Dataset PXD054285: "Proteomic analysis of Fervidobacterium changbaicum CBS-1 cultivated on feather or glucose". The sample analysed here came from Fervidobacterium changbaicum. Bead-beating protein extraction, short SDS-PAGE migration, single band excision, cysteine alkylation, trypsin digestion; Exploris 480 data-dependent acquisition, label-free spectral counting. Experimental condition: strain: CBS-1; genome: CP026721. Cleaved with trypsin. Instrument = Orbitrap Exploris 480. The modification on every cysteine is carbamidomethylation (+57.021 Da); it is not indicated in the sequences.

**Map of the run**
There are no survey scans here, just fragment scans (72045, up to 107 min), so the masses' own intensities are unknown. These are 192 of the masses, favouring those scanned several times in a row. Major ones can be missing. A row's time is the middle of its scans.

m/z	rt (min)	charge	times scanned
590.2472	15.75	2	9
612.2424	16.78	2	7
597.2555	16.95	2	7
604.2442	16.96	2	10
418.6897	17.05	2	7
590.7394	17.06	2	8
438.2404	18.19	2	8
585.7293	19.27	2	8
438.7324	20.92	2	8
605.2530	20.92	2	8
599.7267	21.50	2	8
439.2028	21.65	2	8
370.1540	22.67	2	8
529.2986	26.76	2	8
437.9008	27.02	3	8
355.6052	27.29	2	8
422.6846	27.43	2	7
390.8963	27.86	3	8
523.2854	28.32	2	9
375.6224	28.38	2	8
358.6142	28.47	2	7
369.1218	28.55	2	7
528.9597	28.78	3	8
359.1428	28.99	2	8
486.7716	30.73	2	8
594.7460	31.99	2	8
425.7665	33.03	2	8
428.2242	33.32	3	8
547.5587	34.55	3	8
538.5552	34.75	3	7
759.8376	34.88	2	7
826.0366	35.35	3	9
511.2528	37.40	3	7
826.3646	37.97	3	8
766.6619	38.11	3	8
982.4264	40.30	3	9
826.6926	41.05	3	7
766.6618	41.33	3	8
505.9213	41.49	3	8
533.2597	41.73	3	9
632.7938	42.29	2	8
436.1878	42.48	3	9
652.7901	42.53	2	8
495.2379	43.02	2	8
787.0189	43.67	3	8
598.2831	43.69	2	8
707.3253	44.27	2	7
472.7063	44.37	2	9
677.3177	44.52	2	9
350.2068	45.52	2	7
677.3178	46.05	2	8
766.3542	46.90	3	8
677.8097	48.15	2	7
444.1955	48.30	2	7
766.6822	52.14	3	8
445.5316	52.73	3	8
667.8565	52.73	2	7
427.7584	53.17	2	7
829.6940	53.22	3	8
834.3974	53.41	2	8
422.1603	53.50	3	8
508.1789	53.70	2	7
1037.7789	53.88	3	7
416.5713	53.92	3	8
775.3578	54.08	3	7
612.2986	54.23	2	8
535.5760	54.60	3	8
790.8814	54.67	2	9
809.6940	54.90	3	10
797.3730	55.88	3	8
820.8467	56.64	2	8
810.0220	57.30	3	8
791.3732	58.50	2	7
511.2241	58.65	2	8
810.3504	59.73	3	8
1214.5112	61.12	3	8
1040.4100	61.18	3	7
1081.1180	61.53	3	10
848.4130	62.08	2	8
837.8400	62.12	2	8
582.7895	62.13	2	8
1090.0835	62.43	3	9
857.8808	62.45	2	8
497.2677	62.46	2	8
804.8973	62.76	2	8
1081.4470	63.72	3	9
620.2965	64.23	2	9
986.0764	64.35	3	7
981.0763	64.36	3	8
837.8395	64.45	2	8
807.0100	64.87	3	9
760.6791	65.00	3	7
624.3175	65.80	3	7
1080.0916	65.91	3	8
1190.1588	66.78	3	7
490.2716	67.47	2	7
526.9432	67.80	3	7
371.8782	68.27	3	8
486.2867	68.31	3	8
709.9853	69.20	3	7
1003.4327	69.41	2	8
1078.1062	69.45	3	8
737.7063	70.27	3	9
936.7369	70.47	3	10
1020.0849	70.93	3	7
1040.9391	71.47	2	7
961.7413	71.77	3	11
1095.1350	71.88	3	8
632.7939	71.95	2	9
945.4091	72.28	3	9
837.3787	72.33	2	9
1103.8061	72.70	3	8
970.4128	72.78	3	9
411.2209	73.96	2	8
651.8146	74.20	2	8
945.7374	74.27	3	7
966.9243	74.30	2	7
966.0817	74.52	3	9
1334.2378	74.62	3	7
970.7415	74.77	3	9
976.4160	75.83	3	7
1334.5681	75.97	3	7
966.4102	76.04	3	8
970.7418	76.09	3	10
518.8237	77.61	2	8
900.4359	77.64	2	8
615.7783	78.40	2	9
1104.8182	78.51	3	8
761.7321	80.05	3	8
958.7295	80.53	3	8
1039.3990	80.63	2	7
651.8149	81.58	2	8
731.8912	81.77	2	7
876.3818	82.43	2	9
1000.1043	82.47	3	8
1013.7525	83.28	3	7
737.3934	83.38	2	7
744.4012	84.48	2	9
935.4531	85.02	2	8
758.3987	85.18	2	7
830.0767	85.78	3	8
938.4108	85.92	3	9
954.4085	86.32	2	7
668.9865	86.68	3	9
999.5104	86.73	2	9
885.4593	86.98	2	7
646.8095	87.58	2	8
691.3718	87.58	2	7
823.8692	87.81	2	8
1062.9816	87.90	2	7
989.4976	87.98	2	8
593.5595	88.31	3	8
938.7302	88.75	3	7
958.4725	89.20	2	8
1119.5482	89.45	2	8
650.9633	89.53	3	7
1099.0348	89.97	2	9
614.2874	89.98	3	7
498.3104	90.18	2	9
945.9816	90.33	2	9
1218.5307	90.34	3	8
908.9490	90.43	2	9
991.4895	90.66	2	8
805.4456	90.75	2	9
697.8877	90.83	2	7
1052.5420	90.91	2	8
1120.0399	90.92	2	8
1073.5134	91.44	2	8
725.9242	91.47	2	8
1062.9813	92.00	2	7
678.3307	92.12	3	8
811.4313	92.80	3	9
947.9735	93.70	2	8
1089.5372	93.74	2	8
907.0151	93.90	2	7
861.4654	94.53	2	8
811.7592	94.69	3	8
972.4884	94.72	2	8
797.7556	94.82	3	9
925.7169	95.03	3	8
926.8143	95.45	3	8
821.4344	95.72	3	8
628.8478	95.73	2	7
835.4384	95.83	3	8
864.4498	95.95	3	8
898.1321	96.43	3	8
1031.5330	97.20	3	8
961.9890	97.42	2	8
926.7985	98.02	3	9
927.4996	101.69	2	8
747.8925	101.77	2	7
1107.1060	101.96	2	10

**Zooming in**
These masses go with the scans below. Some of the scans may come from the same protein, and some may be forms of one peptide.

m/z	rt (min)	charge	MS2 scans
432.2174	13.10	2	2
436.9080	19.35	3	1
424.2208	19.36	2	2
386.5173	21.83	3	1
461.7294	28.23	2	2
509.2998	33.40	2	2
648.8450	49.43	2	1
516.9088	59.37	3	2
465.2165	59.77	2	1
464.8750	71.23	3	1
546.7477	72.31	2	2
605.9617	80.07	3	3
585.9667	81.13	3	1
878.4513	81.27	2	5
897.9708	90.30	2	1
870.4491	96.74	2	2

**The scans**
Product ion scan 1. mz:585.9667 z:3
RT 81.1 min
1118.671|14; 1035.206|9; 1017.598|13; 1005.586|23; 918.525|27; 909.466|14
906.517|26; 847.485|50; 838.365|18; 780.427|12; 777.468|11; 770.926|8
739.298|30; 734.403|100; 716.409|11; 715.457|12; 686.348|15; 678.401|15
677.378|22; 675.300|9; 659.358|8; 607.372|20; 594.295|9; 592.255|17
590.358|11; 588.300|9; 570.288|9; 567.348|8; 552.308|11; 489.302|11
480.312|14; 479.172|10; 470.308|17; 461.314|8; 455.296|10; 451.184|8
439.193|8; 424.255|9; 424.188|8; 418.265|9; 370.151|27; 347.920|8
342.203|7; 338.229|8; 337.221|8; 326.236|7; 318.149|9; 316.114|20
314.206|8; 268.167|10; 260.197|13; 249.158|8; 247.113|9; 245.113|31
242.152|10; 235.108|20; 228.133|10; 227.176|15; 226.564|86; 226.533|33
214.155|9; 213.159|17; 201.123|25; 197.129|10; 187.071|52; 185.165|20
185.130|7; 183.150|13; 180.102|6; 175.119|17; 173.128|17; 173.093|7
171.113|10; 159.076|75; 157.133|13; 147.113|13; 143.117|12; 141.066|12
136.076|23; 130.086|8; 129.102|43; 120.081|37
Fragment annotation:
147.113 y1 +K
260.197 y2 +I
418.265 y4 +GT
489.302 y5 +A
677.378 y7 +ST
734.403 y8 +G
847.485 y9 +L
918.525 y10 +A
1017.598 y11 +V
187.071 b2 +DA
316.114 b3 +E
479.172 b4 +Y
592.255 b5 +I
739.298 b6 +M(ox)
838.365 b7 +V
129.102 y1-H2O
130.086 y1-NH3
201.123 y4-NH3++
675.300 b6-CH4SO
159.076 a2
451.184 a4
318.149 internal-M(ox)VA
424.188 internal-YIM(ox)
136.076 immonium Y
Peptide candidates: {"DAEYIM(ox)VALGSTAGTIK": "near certain"}
Source protein: Pyruvate synthase subunit PorA (porA, A0ABX5QS07)

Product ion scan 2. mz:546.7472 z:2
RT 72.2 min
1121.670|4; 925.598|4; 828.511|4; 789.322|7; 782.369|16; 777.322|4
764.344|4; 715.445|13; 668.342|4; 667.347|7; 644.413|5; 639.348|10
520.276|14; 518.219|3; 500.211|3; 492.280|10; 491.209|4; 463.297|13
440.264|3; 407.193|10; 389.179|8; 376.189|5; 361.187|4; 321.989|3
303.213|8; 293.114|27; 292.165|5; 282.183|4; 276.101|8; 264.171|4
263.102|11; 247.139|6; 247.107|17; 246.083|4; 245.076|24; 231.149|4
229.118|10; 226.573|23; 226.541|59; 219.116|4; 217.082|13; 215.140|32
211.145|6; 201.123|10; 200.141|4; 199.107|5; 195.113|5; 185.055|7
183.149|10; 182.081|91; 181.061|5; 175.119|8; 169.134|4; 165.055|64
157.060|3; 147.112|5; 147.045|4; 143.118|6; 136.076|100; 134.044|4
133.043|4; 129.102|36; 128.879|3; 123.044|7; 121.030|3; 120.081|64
Fragment annotation:
182.081 y1 +Y
292.165 b2 +KY
407.193 b3 +D
520.276 b4 +L
667.347 b5 +F
782.369 b6 +D
293.114 y2-H2O
389.179 b3-H2O
264.171 a2
492.280 a4
639.348 a5
376.189 internal-DLF
120.081 immonium F
136.076 immonium Y
Peptide candidates: {"KYDLFDEY": "near certain"}
Source protein: Pyruvate synthase subunit PorA (porA, A0ABX5QS07)

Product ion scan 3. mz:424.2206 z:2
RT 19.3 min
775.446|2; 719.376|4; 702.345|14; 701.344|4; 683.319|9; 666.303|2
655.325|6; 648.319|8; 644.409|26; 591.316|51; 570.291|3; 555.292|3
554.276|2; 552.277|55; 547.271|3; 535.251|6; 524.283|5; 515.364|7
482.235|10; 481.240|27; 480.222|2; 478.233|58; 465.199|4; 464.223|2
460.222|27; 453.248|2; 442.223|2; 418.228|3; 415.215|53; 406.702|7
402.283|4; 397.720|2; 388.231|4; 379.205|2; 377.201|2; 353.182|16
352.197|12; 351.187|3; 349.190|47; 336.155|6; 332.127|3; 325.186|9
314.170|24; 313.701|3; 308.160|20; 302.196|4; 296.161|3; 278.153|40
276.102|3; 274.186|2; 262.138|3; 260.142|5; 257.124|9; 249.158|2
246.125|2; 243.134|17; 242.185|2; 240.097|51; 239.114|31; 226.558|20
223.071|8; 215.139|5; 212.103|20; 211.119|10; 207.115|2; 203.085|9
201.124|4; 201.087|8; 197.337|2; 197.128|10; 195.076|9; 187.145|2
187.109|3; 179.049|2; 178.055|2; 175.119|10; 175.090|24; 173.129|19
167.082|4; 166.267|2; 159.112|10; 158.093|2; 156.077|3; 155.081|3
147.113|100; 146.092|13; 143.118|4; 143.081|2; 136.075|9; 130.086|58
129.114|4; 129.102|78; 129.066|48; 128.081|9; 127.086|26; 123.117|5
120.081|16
Fragment annotation:
147.113 y1 +K
278.153 y2 +M
349.190 y3 +A
478.233 y4 +E
591.316 y5 +I
296.161 y5++
719.376 y6 +Q
257.124 b2 +QQ
570.291 b5 +IEA
129.102 y1-H2O
130.086 y1-NH3
260.142 y2-H2O
460.222 y4-H2O
702.345 y6-NH3
351.187 y6-H2O++
239.114 b2-H2O
240.097 b2-NH3
352.197 b3-H2O
353.182 b3-NH3
481.240 b4-H2O
552.277 b5-H2O
683.319 b6-H2O
415.215 parent-H2O++
175.090 internal-AM-CO
201.087 internal-EA
203.085 internal-AM
215.139 internal-IE-CO
243.134 internal-IE
314.170 internal-IEA
332.127 internal-EAM
Peptide candidates: {"QQIEAMK": "near certain"}
Source protein: Pyruvate synthase subunit PorA (porA, A0ABX5QS07)

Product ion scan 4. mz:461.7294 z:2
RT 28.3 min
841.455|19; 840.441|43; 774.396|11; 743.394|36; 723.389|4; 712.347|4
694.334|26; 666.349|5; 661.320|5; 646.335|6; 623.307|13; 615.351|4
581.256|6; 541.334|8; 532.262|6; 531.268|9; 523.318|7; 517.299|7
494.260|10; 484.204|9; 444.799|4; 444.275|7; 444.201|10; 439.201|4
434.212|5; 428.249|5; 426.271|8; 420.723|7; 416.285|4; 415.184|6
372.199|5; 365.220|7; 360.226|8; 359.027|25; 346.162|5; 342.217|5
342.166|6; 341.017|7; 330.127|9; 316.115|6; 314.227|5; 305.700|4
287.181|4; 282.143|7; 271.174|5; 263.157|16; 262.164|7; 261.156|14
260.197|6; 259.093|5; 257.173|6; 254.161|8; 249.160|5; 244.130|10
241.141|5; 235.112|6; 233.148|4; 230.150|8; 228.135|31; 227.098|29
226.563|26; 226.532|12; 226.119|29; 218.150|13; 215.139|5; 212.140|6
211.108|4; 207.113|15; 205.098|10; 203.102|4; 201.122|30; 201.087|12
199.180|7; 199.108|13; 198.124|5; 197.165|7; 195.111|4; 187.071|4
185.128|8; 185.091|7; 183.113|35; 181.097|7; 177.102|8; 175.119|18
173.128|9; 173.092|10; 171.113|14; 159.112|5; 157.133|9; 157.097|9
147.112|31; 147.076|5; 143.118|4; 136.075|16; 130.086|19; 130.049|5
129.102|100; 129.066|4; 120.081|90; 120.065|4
Fragment annotation:
147.112 y1 +K
218.150 y2 +A
365.220 y3 +F
494.260 y4 +E
623.307 y5 +E
694.334 y6 +A
129.102 y1-H2O
130.086 y1-NH3
211.108 b2-H2O
282.143 b3-H2O
201.122 a2
330.127 internal-AEE
120.081 immonium F
Peptide candidates: {"EVAEEFAK": "near certain"}
Source protein: Pyruvate synthase subunit PorA (porA, A0ABX5QS07)
Looks chimeric with: PTTKLPPEEQLK (3+, m/z 460.93): b2 199.108, y2 260.197, b4 428.249, y4 517.299, b5 541.334, y6 743.394, y7 840.441

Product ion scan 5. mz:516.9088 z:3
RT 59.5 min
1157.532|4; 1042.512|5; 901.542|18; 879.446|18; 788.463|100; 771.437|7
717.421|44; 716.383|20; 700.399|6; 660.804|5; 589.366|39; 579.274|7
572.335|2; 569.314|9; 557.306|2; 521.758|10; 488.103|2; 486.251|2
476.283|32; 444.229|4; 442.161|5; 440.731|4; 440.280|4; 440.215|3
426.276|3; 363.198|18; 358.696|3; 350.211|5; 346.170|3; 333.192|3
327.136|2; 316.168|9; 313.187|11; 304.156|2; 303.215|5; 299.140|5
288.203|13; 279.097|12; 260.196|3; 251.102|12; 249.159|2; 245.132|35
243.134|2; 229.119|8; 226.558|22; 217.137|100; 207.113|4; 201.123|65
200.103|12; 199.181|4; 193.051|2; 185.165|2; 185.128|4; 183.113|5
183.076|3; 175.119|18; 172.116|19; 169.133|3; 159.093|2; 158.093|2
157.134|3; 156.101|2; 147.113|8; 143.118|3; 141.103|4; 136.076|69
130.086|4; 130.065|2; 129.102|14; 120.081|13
Fragment annotation:
175.119 y1 +R
303.215 y2 +K
440.280 y3 +H
569.314 y4 +E
716.383 y5 +F
358.696 y5++
879.446 y6 +Y
1042.512 y7 +Y
521.758 y7++
1157.532 y8 +D
579.274 y8++
660.804 y9++ +Y
229.119 b2 +DL
158.093 y1-NH3
201.123 a2
442.161 internal-YDY
120.081 immonium F
136.076 immonium Y
Peptide candidates: {"DLYDYYFEHKR": "near certain"}
Source protein: Pyruvate synthase subunit PorA (porA, A0ABX5QS07)

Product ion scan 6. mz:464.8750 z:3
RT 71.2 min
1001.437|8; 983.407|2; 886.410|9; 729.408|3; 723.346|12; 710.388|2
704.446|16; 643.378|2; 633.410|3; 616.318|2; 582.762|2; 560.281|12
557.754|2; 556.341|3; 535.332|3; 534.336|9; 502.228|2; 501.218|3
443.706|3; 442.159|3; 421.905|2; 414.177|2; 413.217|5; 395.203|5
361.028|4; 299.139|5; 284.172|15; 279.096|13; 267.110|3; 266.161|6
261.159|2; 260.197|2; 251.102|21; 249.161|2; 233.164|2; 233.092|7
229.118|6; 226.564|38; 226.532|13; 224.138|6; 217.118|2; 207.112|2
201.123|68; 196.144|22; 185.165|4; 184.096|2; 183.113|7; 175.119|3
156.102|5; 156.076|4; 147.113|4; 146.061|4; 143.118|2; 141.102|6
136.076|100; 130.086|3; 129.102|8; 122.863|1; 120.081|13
Relative to scan 5, the neutral mass is about 156.10 Da lighter. The peaks in common include that scan's b2. Shifted by that mass: that scan's y2 to 147.113 (y1 here), y3 to 284.172 (y2 here), y4 to 413.217 (y3 here), y5 to 560.281 (y4 here), y6 to 723.346 (y5 here).
Fragment annotation:
147.113 y1 +K
284.172 y2 +H
413.217 y3 +E
207.112 y3++
560.281 y4 +F
723.346 y5 +Y
886.410 y6 +Y
443.706 y6++
1001.437 y7 +D
501.218 y7++
582.762 y8++ +Y
229.118 b2 +DL
129.102 y1-H2O
130.086 y1-NH3
266.161 y2-H2O
395.203 y3-H2O
983.407 y7-H2O
201.123 a2
251.102 internal-YD-CO
267.110 internal-EH
279.096 internal-YD
414.177 internal-FEH
442.159 internal-YDY
120.081 immonium F
136.076 immonium Y
Peptide candidates: {"DLYDYYFEHK": "near certain"}
Source protein: Pyruvate synthase subunit PorA (porA, A0ABX5QS07)

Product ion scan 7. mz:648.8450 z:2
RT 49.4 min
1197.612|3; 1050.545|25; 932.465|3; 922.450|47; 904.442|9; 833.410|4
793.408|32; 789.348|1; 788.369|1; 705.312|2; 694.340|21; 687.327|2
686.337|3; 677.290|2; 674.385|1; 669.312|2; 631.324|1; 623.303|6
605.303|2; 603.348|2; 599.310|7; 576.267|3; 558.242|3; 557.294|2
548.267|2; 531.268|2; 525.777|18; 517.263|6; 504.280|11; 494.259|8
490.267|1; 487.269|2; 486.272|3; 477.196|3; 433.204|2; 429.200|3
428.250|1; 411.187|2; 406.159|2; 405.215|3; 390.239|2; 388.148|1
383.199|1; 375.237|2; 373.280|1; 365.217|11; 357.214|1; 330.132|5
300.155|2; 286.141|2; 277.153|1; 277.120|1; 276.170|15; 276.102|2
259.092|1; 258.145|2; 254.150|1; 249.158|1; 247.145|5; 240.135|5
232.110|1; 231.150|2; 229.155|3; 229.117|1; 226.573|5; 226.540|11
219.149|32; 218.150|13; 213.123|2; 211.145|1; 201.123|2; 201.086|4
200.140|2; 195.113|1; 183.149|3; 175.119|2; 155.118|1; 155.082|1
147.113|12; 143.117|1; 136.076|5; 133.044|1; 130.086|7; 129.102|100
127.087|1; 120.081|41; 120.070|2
Compared with scan 4, the neutral mass is about 374.23 Da heavier. Recurring here: scan 4's y1, y2, y3, y4, y5 and y6.
Fragment annotation:
147.113 y1 +K
218.150 y2 +A
365.217 y3 +F
494.259 y4 +E
623.303 y5 +E
694.340 y6 +A
793.408 y7 +V
922.450 y8 +E
1050.545 y9 +K
525.777 y9++
1197.612 y10 +F
599.310 y10++
247.145 b2 +VF
375.237 b3 +K
504.280 b4 +E
603.348 b5 +V
674.385 b6 +A
932.465 b8 +EE
129.102 y1-H2O
130.086 y1-NH3
200.140 y2-H2O
201.123 y2-NH3
904.442 y8-H2O
517.263 y9-NH3++
486.272 b4-H2O
531.268 b9-H2O++
219.149 a2
201.086 internal-AE
229.117 internal-EV
240.135 internal-KE-H2O
258.145 internal-KE
259.092 internal-EE
276.170 internal-FK
277.120 internal-EF
300.155 internal-EVA
330.132 internal-AEE
357.214 internal-KEV
388.148 internal-EEF-H2O
405.215 internal-FKE
406.159 internal-EEF
428.250 internal-KEVA
429.200 internal-EVAE
477.196 internal-AEEF
120.081 immonium F
Peptide candidates: {"VFKEVAEEFAK": "near certain"}
Source protein: Pyruvate synthase subunit PorA (porA, A0ABX5QS07)

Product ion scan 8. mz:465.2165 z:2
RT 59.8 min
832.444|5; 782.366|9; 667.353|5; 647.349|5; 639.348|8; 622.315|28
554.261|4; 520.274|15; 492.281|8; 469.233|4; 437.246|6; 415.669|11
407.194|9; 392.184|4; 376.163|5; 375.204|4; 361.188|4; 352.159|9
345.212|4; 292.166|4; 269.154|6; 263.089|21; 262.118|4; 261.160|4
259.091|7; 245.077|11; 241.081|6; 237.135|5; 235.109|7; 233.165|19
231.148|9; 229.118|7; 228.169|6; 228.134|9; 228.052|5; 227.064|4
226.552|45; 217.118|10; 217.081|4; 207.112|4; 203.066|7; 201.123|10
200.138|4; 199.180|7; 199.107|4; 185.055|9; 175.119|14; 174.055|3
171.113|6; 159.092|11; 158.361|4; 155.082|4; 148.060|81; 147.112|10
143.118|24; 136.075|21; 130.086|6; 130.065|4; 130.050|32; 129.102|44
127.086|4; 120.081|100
Relative to scan 2, this peptide measures about 163.06 Da lighter. Shared peaks include that scan's b2, b3, b4, b5 and b6.
Fragment annotation:
148.060 y1 +E
263.089 y2 +D
292.166 b2 +KY
407.194 b3 +D
520.274 b4 +L
667.353 b5 +F
782.366 b6 +D
130.050 y1-H2O
245.077 y2-H2O
492.281 a4
639.348 a5
201.123 internal-DL-CO
229.118 internal-DL
233.165 internal-LF-CO
261.160 internal-LF
392.184 internal-YDL
120.081 immonium F
136.075 immonium Y
Peptide candidates: {"KYDLFDE": "very likely"}
Source protein: Pyruvate synthase subunit PorA (porA, A0ABX5QS07)

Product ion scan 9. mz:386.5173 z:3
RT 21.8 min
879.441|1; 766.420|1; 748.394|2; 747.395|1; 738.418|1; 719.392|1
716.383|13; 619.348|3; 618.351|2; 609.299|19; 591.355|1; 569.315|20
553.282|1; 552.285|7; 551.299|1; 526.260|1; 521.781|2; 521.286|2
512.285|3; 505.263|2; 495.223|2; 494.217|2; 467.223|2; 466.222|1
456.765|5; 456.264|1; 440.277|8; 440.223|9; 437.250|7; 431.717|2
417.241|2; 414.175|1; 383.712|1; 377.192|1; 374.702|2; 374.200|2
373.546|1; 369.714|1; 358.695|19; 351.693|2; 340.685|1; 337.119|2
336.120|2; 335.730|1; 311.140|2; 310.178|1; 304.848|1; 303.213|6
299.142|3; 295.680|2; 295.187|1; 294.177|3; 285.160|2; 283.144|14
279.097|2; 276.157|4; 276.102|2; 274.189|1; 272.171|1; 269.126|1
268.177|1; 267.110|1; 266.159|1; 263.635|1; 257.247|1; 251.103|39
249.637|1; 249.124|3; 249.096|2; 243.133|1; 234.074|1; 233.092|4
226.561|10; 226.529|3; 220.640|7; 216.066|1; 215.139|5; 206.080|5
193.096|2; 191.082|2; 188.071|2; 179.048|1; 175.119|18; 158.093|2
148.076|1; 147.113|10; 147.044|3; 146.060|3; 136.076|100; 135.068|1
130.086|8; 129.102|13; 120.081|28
Relative to scan 5, the neutral mass is about 391.17 Da lighter. The peaks in common include scan 5's y1, y2, y4, y5, y5++ and y6.
Fragment annotation:
175.119 y1 +R
303.213 y2 +K
220.640 y3++ +H
569.315 y4 +E
285.160 y4++
716.383 y5 +F
358.695 y5++
879.441 y6 +Y
440.223 y6++
279.097 b2 +DY
158.093 y1-NH3
551.299 y4-H2O
552.285 y4-NH3
276.157 y4-H2O++
431.717 y6-NH3++
251.103 a2
249.096 internal-EH-H2O
266.159 internal-HK
267.110 internal-EH
283.144 internal-YF-CO
311.140 internal-YF
414.175 internal-FEH
120.081 immonium F
136.076 immonium Y
Peptide candidates: {"DYYFEHKR": "near certain"}
Source protein: Pyruvate synthase subunit PorA (porA, A0ABX5QS07)

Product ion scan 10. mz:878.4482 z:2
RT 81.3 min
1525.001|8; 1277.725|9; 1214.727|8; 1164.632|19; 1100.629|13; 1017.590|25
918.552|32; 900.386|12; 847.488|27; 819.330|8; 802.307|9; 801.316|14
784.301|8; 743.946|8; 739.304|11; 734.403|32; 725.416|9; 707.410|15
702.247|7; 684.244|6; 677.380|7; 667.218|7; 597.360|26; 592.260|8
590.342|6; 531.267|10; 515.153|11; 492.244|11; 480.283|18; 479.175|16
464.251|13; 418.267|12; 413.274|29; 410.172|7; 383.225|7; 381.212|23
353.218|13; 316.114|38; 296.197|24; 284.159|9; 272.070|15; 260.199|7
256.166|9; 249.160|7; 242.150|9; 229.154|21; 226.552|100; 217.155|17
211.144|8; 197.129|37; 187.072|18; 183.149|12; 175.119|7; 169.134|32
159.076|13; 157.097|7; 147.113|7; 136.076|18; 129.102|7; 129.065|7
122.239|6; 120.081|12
Same neutral mass as scan 1, in a different charge state and at about the same time. The peaks in common include that scan's b6, y1, y2, y4, y7, y8, y9 and y11.
Fragment annotation:
147.113 y1 +K
260.199 y2 +I
418.267 y4 +GT
590.342 y6 +TA
677.380 y7 +S
734.403 y8 +G
847.488 y9 +L
1017.590 y11 +VA
1164.632 y12 +M(ox)
1277.725 y13 +I
187.072 b2 +DA
316.114 b3 +E
479.175 b4 +Y
592.260 b5 +I
739.304 b6 +M(ox)
129.102 y1-H2O
1100.629 y12-CH4SO
159.076 a2
242.150 internal-ALG
136.076 immonium Y
Peptide candidates: {"DAEYIM(ox)VALGSTAGTIK": "near certain"}
Source protein: Pyruvate synthase subunit PorA (porA, A0ABX5QS07)

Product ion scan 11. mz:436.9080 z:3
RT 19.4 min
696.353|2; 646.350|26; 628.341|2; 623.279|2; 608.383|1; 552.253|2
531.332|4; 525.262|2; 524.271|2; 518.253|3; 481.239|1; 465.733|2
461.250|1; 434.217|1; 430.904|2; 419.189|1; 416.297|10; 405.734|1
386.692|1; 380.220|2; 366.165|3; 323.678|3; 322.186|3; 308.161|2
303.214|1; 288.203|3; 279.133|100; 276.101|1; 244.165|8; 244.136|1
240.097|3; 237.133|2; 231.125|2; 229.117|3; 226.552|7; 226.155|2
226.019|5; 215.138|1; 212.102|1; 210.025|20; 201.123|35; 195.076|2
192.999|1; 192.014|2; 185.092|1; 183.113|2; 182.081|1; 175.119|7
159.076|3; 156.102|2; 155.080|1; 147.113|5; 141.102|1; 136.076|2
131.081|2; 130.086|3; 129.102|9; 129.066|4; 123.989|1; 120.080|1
Fragment annotation:
147.113 y1 +K
244.165 y2 +P
608.383 y5 +KHV
405.734 y7++ +AM
129.102 y1-H2O
130.086 y1-NH3
226.155 y2-H2O
461.250 y8-H2O++
240.097 b2-NH3
481.239 b4-H2O
524.271 b9-H2O++
430.904 parent-H2O+++
Peptide candidates: {"QQIEAMKHVPK": "very likely"}
Source protein: Pyruvate synthase subunit PorA (porA, A0ABX5QS07)

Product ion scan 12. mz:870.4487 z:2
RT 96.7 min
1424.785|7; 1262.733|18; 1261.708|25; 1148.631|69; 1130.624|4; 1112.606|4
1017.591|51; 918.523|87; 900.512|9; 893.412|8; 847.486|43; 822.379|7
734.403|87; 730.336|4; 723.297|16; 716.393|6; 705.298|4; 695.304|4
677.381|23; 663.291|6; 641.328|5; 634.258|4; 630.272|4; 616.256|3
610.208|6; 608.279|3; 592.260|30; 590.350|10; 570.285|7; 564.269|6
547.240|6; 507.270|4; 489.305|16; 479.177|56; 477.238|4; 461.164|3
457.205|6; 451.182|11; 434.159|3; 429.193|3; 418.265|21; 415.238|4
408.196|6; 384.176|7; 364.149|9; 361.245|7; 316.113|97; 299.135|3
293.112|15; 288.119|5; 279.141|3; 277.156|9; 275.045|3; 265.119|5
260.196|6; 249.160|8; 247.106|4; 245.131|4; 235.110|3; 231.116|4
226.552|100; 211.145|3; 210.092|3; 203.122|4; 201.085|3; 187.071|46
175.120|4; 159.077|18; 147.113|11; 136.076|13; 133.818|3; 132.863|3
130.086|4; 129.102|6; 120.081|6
Relative to scan 1, this peptide measures about 16.00 Da lighter. The peaks in common include that scan's y2, y4, y5, y7, y8, y9, y10 and y11. Moved by the same mass: that scan's b6 to 723.297.
Fragment annotation:
147.113 y1 +K
260.196 y2 +I
361.245 y3 +T
418.265 y4 +G
489.305 y5 +A
590.350 y6 +T
677.381 y7 +S
734.403 y8 +G
847.486 y9 +L
918.523 y10 +A
1017.591 y11 +V
1148.631 y12 +M
1261.708 y13 +I
1424.785 y14 +Y
187.071 b2 +DA
316.113 b3 +E
479.177 b4 +Y
592.260 b5 +I
723.297 b6 +M
893.412 b8 +VA
129.102 y1-H2O
130.086 y1-NH3
716.393 y8-H2O
415.238 y9-H2O++
900.512 y10-H2O
1130.624 y12-H2O
461.164 b4-H2O
159.077 a2
288.119 a3
451.182 a4
564.269 a5
695.304 a6
201.085 internal-AE
203.122 internal-MV-CO
231.116 internal-MV
245.131 internal-IM
249.160 internal-YI-CO
265.119 internal-EY-CO
277.156 internal-YI
293.112 internal-EY
364.149 internal-AEY
408.196 internal-YIM
136.076 immonium Y
Peptide candidates: {"DAEYIMVALGSTAGTIK": "near certain"}
Source protein: Pyruvate synthase subunit PorA (porA, A0ABX5QS07)

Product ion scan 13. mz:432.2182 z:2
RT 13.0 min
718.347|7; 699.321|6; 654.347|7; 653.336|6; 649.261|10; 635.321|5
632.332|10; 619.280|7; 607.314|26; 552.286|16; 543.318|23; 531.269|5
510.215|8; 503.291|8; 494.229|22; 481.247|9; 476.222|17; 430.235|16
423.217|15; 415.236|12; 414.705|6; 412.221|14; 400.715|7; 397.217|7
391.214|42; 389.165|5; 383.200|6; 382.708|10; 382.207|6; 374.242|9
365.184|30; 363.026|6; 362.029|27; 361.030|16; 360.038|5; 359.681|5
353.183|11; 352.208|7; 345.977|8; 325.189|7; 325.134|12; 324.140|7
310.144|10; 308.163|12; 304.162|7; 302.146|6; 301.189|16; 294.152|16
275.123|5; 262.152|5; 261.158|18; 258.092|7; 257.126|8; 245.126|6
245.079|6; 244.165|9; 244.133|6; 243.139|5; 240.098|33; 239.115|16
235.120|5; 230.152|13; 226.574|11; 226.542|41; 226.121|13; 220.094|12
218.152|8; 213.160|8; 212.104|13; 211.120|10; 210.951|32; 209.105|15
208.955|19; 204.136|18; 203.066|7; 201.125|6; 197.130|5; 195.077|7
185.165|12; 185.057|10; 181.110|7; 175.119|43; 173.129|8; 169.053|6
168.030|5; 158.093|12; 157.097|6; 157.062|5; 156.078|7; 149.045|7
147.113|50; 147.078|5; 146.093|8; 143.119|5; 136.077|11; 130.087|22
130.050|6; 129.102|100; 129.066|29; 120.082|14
Against scan 3, this peptide measures about 16.00 Da heavier. Recurring here: that scan's b2 and y1. Moved by the same mass, divided by the ion's charge: that scan's y2 to 294.152, y3 to 365.184, y4 to 494.229, y5 to 607.314, y5++ to 304.162.
Fragment annotation:
147.113 y1 +K
294.152 y2 +M(ox)
365.184 y3 +A
494.229 y4 +E
607.314 y5 +I
304.162 y5++
257.126 b2 +QQ
129.102 y1-H2O
130.087 y1-NH3
230.152 y2-CH4SO
301.189 y3-CH4SO
476.222 y4-H2O
543.318 y5-CH4SO
718.347 y6-NH3
359.681 y6-NH3++
239.115 b2-H2O
240.098 b2-NH3
353.183 b3-NH3
481.247 b4-H2O
552.286 b5-H2O
699.321 b6-H2O
423.217 parent-H2O++
Peptide candidates: {"QQIEAM(ox)K": "near certain"}
Source protein: Pyruvate synthase subunit PorA (porA, A0ABX5QS07)

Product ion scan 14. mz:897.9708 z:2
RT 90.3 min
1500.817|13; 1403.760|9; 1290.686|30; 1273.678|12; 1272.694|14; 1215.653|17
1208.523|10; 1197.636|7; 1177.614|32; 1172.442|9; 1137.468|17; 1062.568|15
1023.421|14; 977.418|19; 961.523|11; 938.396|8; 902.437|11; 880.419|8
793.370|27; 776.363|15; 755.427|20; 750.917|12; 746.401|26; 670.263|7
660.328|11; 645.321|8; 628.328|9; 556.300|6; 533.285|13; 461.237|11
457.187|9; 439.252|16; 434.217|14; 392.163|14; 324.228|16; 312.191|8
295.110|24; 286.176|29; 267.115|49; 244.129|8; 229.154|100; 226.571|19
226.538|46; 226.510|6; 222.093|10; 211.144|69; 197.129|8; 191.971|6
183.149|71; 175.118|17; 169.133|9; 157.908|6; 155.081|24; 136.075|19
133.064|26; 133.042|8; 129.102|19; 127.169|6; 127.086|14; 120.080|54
Fragment annotation:
229.154 y2 +PL
286.176 y3 +G
746.401 y7
961.523 y9 +SK
1062.568 y10 +T
1177.614 y11 +D
1290.686 y12 +L
1403.760 y13 +L
1500.817 y14 +P
750.917 y14++
295.110 b2 +MY
392.163 b3 +P
211.144 y2-H2O
1272.694 y12-H2O
1273.678 y12-NH3
267.115 a2
324.228 internal-PLL
439.252 internal-PLLD
461.237 internal-PVTY
136.075 immonium Y
Peptide candidates: {"MYPLLDTSKPVTYGPL": "near certain"}
Source protein: Pyruvate synthase subunit PorA (porA, A0ABX5QS07)

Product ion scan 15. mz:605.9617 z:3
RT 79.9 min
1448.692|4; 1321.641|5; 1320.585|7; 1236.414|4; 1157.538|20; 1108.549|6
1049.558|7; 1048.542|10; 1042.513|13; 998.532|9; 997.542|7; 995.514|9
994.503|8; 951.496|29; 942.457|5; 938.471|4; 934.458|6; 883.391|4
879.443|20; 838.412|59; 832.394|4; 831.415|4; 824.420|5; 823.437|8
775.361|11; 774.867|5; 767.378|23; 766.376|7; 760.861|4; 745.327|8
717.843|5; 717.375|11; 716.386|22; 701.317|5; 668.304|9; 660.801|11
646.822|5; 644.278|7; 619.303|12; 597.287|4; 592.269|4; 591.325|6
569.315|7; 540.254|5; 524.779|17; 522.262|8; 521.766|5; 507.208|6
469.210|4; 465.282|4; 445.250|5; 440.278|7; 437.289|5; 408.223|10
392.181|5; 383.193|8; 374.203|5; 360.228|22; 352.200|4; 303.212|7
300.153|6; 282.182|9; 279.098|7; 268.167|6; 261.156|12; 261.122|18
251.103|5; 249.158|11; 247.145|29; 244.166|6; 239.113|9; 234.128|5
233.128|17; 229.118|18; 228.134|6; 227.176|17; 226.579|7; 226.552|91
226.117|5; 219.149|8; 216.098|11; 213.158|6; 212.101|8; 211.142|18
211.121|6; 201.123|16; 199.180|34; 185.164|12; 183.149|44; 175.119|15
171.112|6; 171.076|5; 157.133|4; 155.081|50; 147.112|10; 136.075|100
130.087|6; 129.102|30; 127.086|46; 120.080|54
Relative to scan 5, the neutral mass is about 267.16 Da heavier. The peaks in common include scan 5's y3, y4, y5, y6, y7, y7++, y8 and y9++.
Fragment annotation:
175.119 y1 +R
303.212 y2 +K
440.278 y3 +H
569.315 y4 +E
716.386 y5 +F
879.443 y6 +Y
1042.513 y7 +Y
521.766 y7++
1157.538 y8 +D
1320.585 y9 +Y
660.801 y9++
774.867 y11++ +DL
831.415 y12++ +L
155.081 b2 +GP
268.167 b3 +L
383.193 b4 +D
127.086 a2
392.181 internal-DLY
507.208 internal-DLYD
120.080 immonium F
136.075 immonium Y
Peptide candidates: {"GPLDLYDYYFEHKR": "near certain"}
Source protein: Pyruvate synthase subunit PorA (porA, A0ABX5QS07)

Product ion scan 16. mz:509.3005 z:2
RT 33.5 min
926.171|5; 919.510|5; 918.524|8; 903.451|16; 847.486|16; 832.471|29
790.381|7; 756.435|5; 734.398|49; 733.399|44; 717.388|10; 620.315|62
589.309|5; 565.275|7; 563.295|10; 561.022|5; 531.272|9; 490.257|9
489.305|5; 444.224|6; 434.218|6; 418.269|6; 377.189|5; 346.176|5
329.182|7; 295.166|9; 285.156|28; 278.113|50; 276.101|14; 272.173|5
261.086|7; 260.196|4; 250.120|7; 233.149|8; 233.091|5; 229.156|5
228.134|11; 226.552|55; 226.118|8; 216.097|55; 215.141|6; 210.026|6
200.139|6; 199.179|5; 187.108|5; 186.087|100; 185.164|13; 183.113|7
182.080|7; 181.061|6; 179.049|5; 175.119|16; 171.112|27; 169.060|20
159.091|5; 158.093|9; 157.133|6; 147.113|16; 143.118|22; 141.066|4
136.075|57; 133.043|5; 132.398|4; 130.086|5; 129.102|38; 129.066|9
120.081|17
Against scan 12, the neutral mass is about 722.30 Da lighter. Shared peaks include that scan's y1, y2, y4, y5, y8, y9 and y10. Shifted by that mass: that scan's b8 to 171.112 (b2 here).
Fragment annotation:
147.113 y1 +K
260.196 y2 +I
418.269 y4 +GT
489.305 y5 +A
734.398 y8 +GST
847.486 y9 +L
918.524 y10 +A
171.112 b2 +VA
129.102 y1-H2O
130.086 y1-NH3
143.118 a2
Peptide candidates: {"VALGSTAGTIK": "near certain"}
Source protein: Pyruvate synthase subunit PorA (porA, A0ABX5QS07)

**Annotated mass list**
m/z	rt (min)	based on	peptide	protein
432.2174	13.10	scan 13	QQIEAM(ox)K	porA
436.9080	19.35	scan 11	QQIEAMKHVPK	porA
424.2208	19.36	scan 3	QQIEAMK	porA
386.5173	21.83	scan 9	DYYFEHKR	porA
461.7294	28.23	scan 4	EVAEEFAK	porA
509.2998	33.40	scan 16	VALGSTAGTIK	porA
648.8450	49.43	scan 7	VFKEVAEEFAK	porA
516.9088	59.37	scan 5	DLYDYYFEHKR	porA
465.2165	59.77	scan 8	KYDLFDE	porA
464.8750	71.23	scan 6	DLYDYYFEHK	porA
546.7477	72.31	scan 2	KYDLFDEY	porA
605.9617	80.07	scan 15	GPLDLYDYYFEHKR	porA
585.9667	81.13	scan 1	DAEYIM(ox)VALGSTAGTIK	porA
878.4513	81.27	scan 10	DAEYIM(ox)VALGSTAGTIK	porA
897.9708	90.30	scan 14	MYPLLDTSKPVTYGPL	porA
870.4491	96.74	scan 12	DAEYIMVALGSTAGTIK	porA

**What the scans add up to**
- Scans 1, 2, 3, 4, 5, 6, 7, 8, 9, 10, 11, 12, 13, 14, 15 and 16: 13 peptides of Pyruvate synthase subunit PorA (porA, A0ABX5QS07). These scans cover residues 197-245, 250-257 and 261-277 of its 389 residues.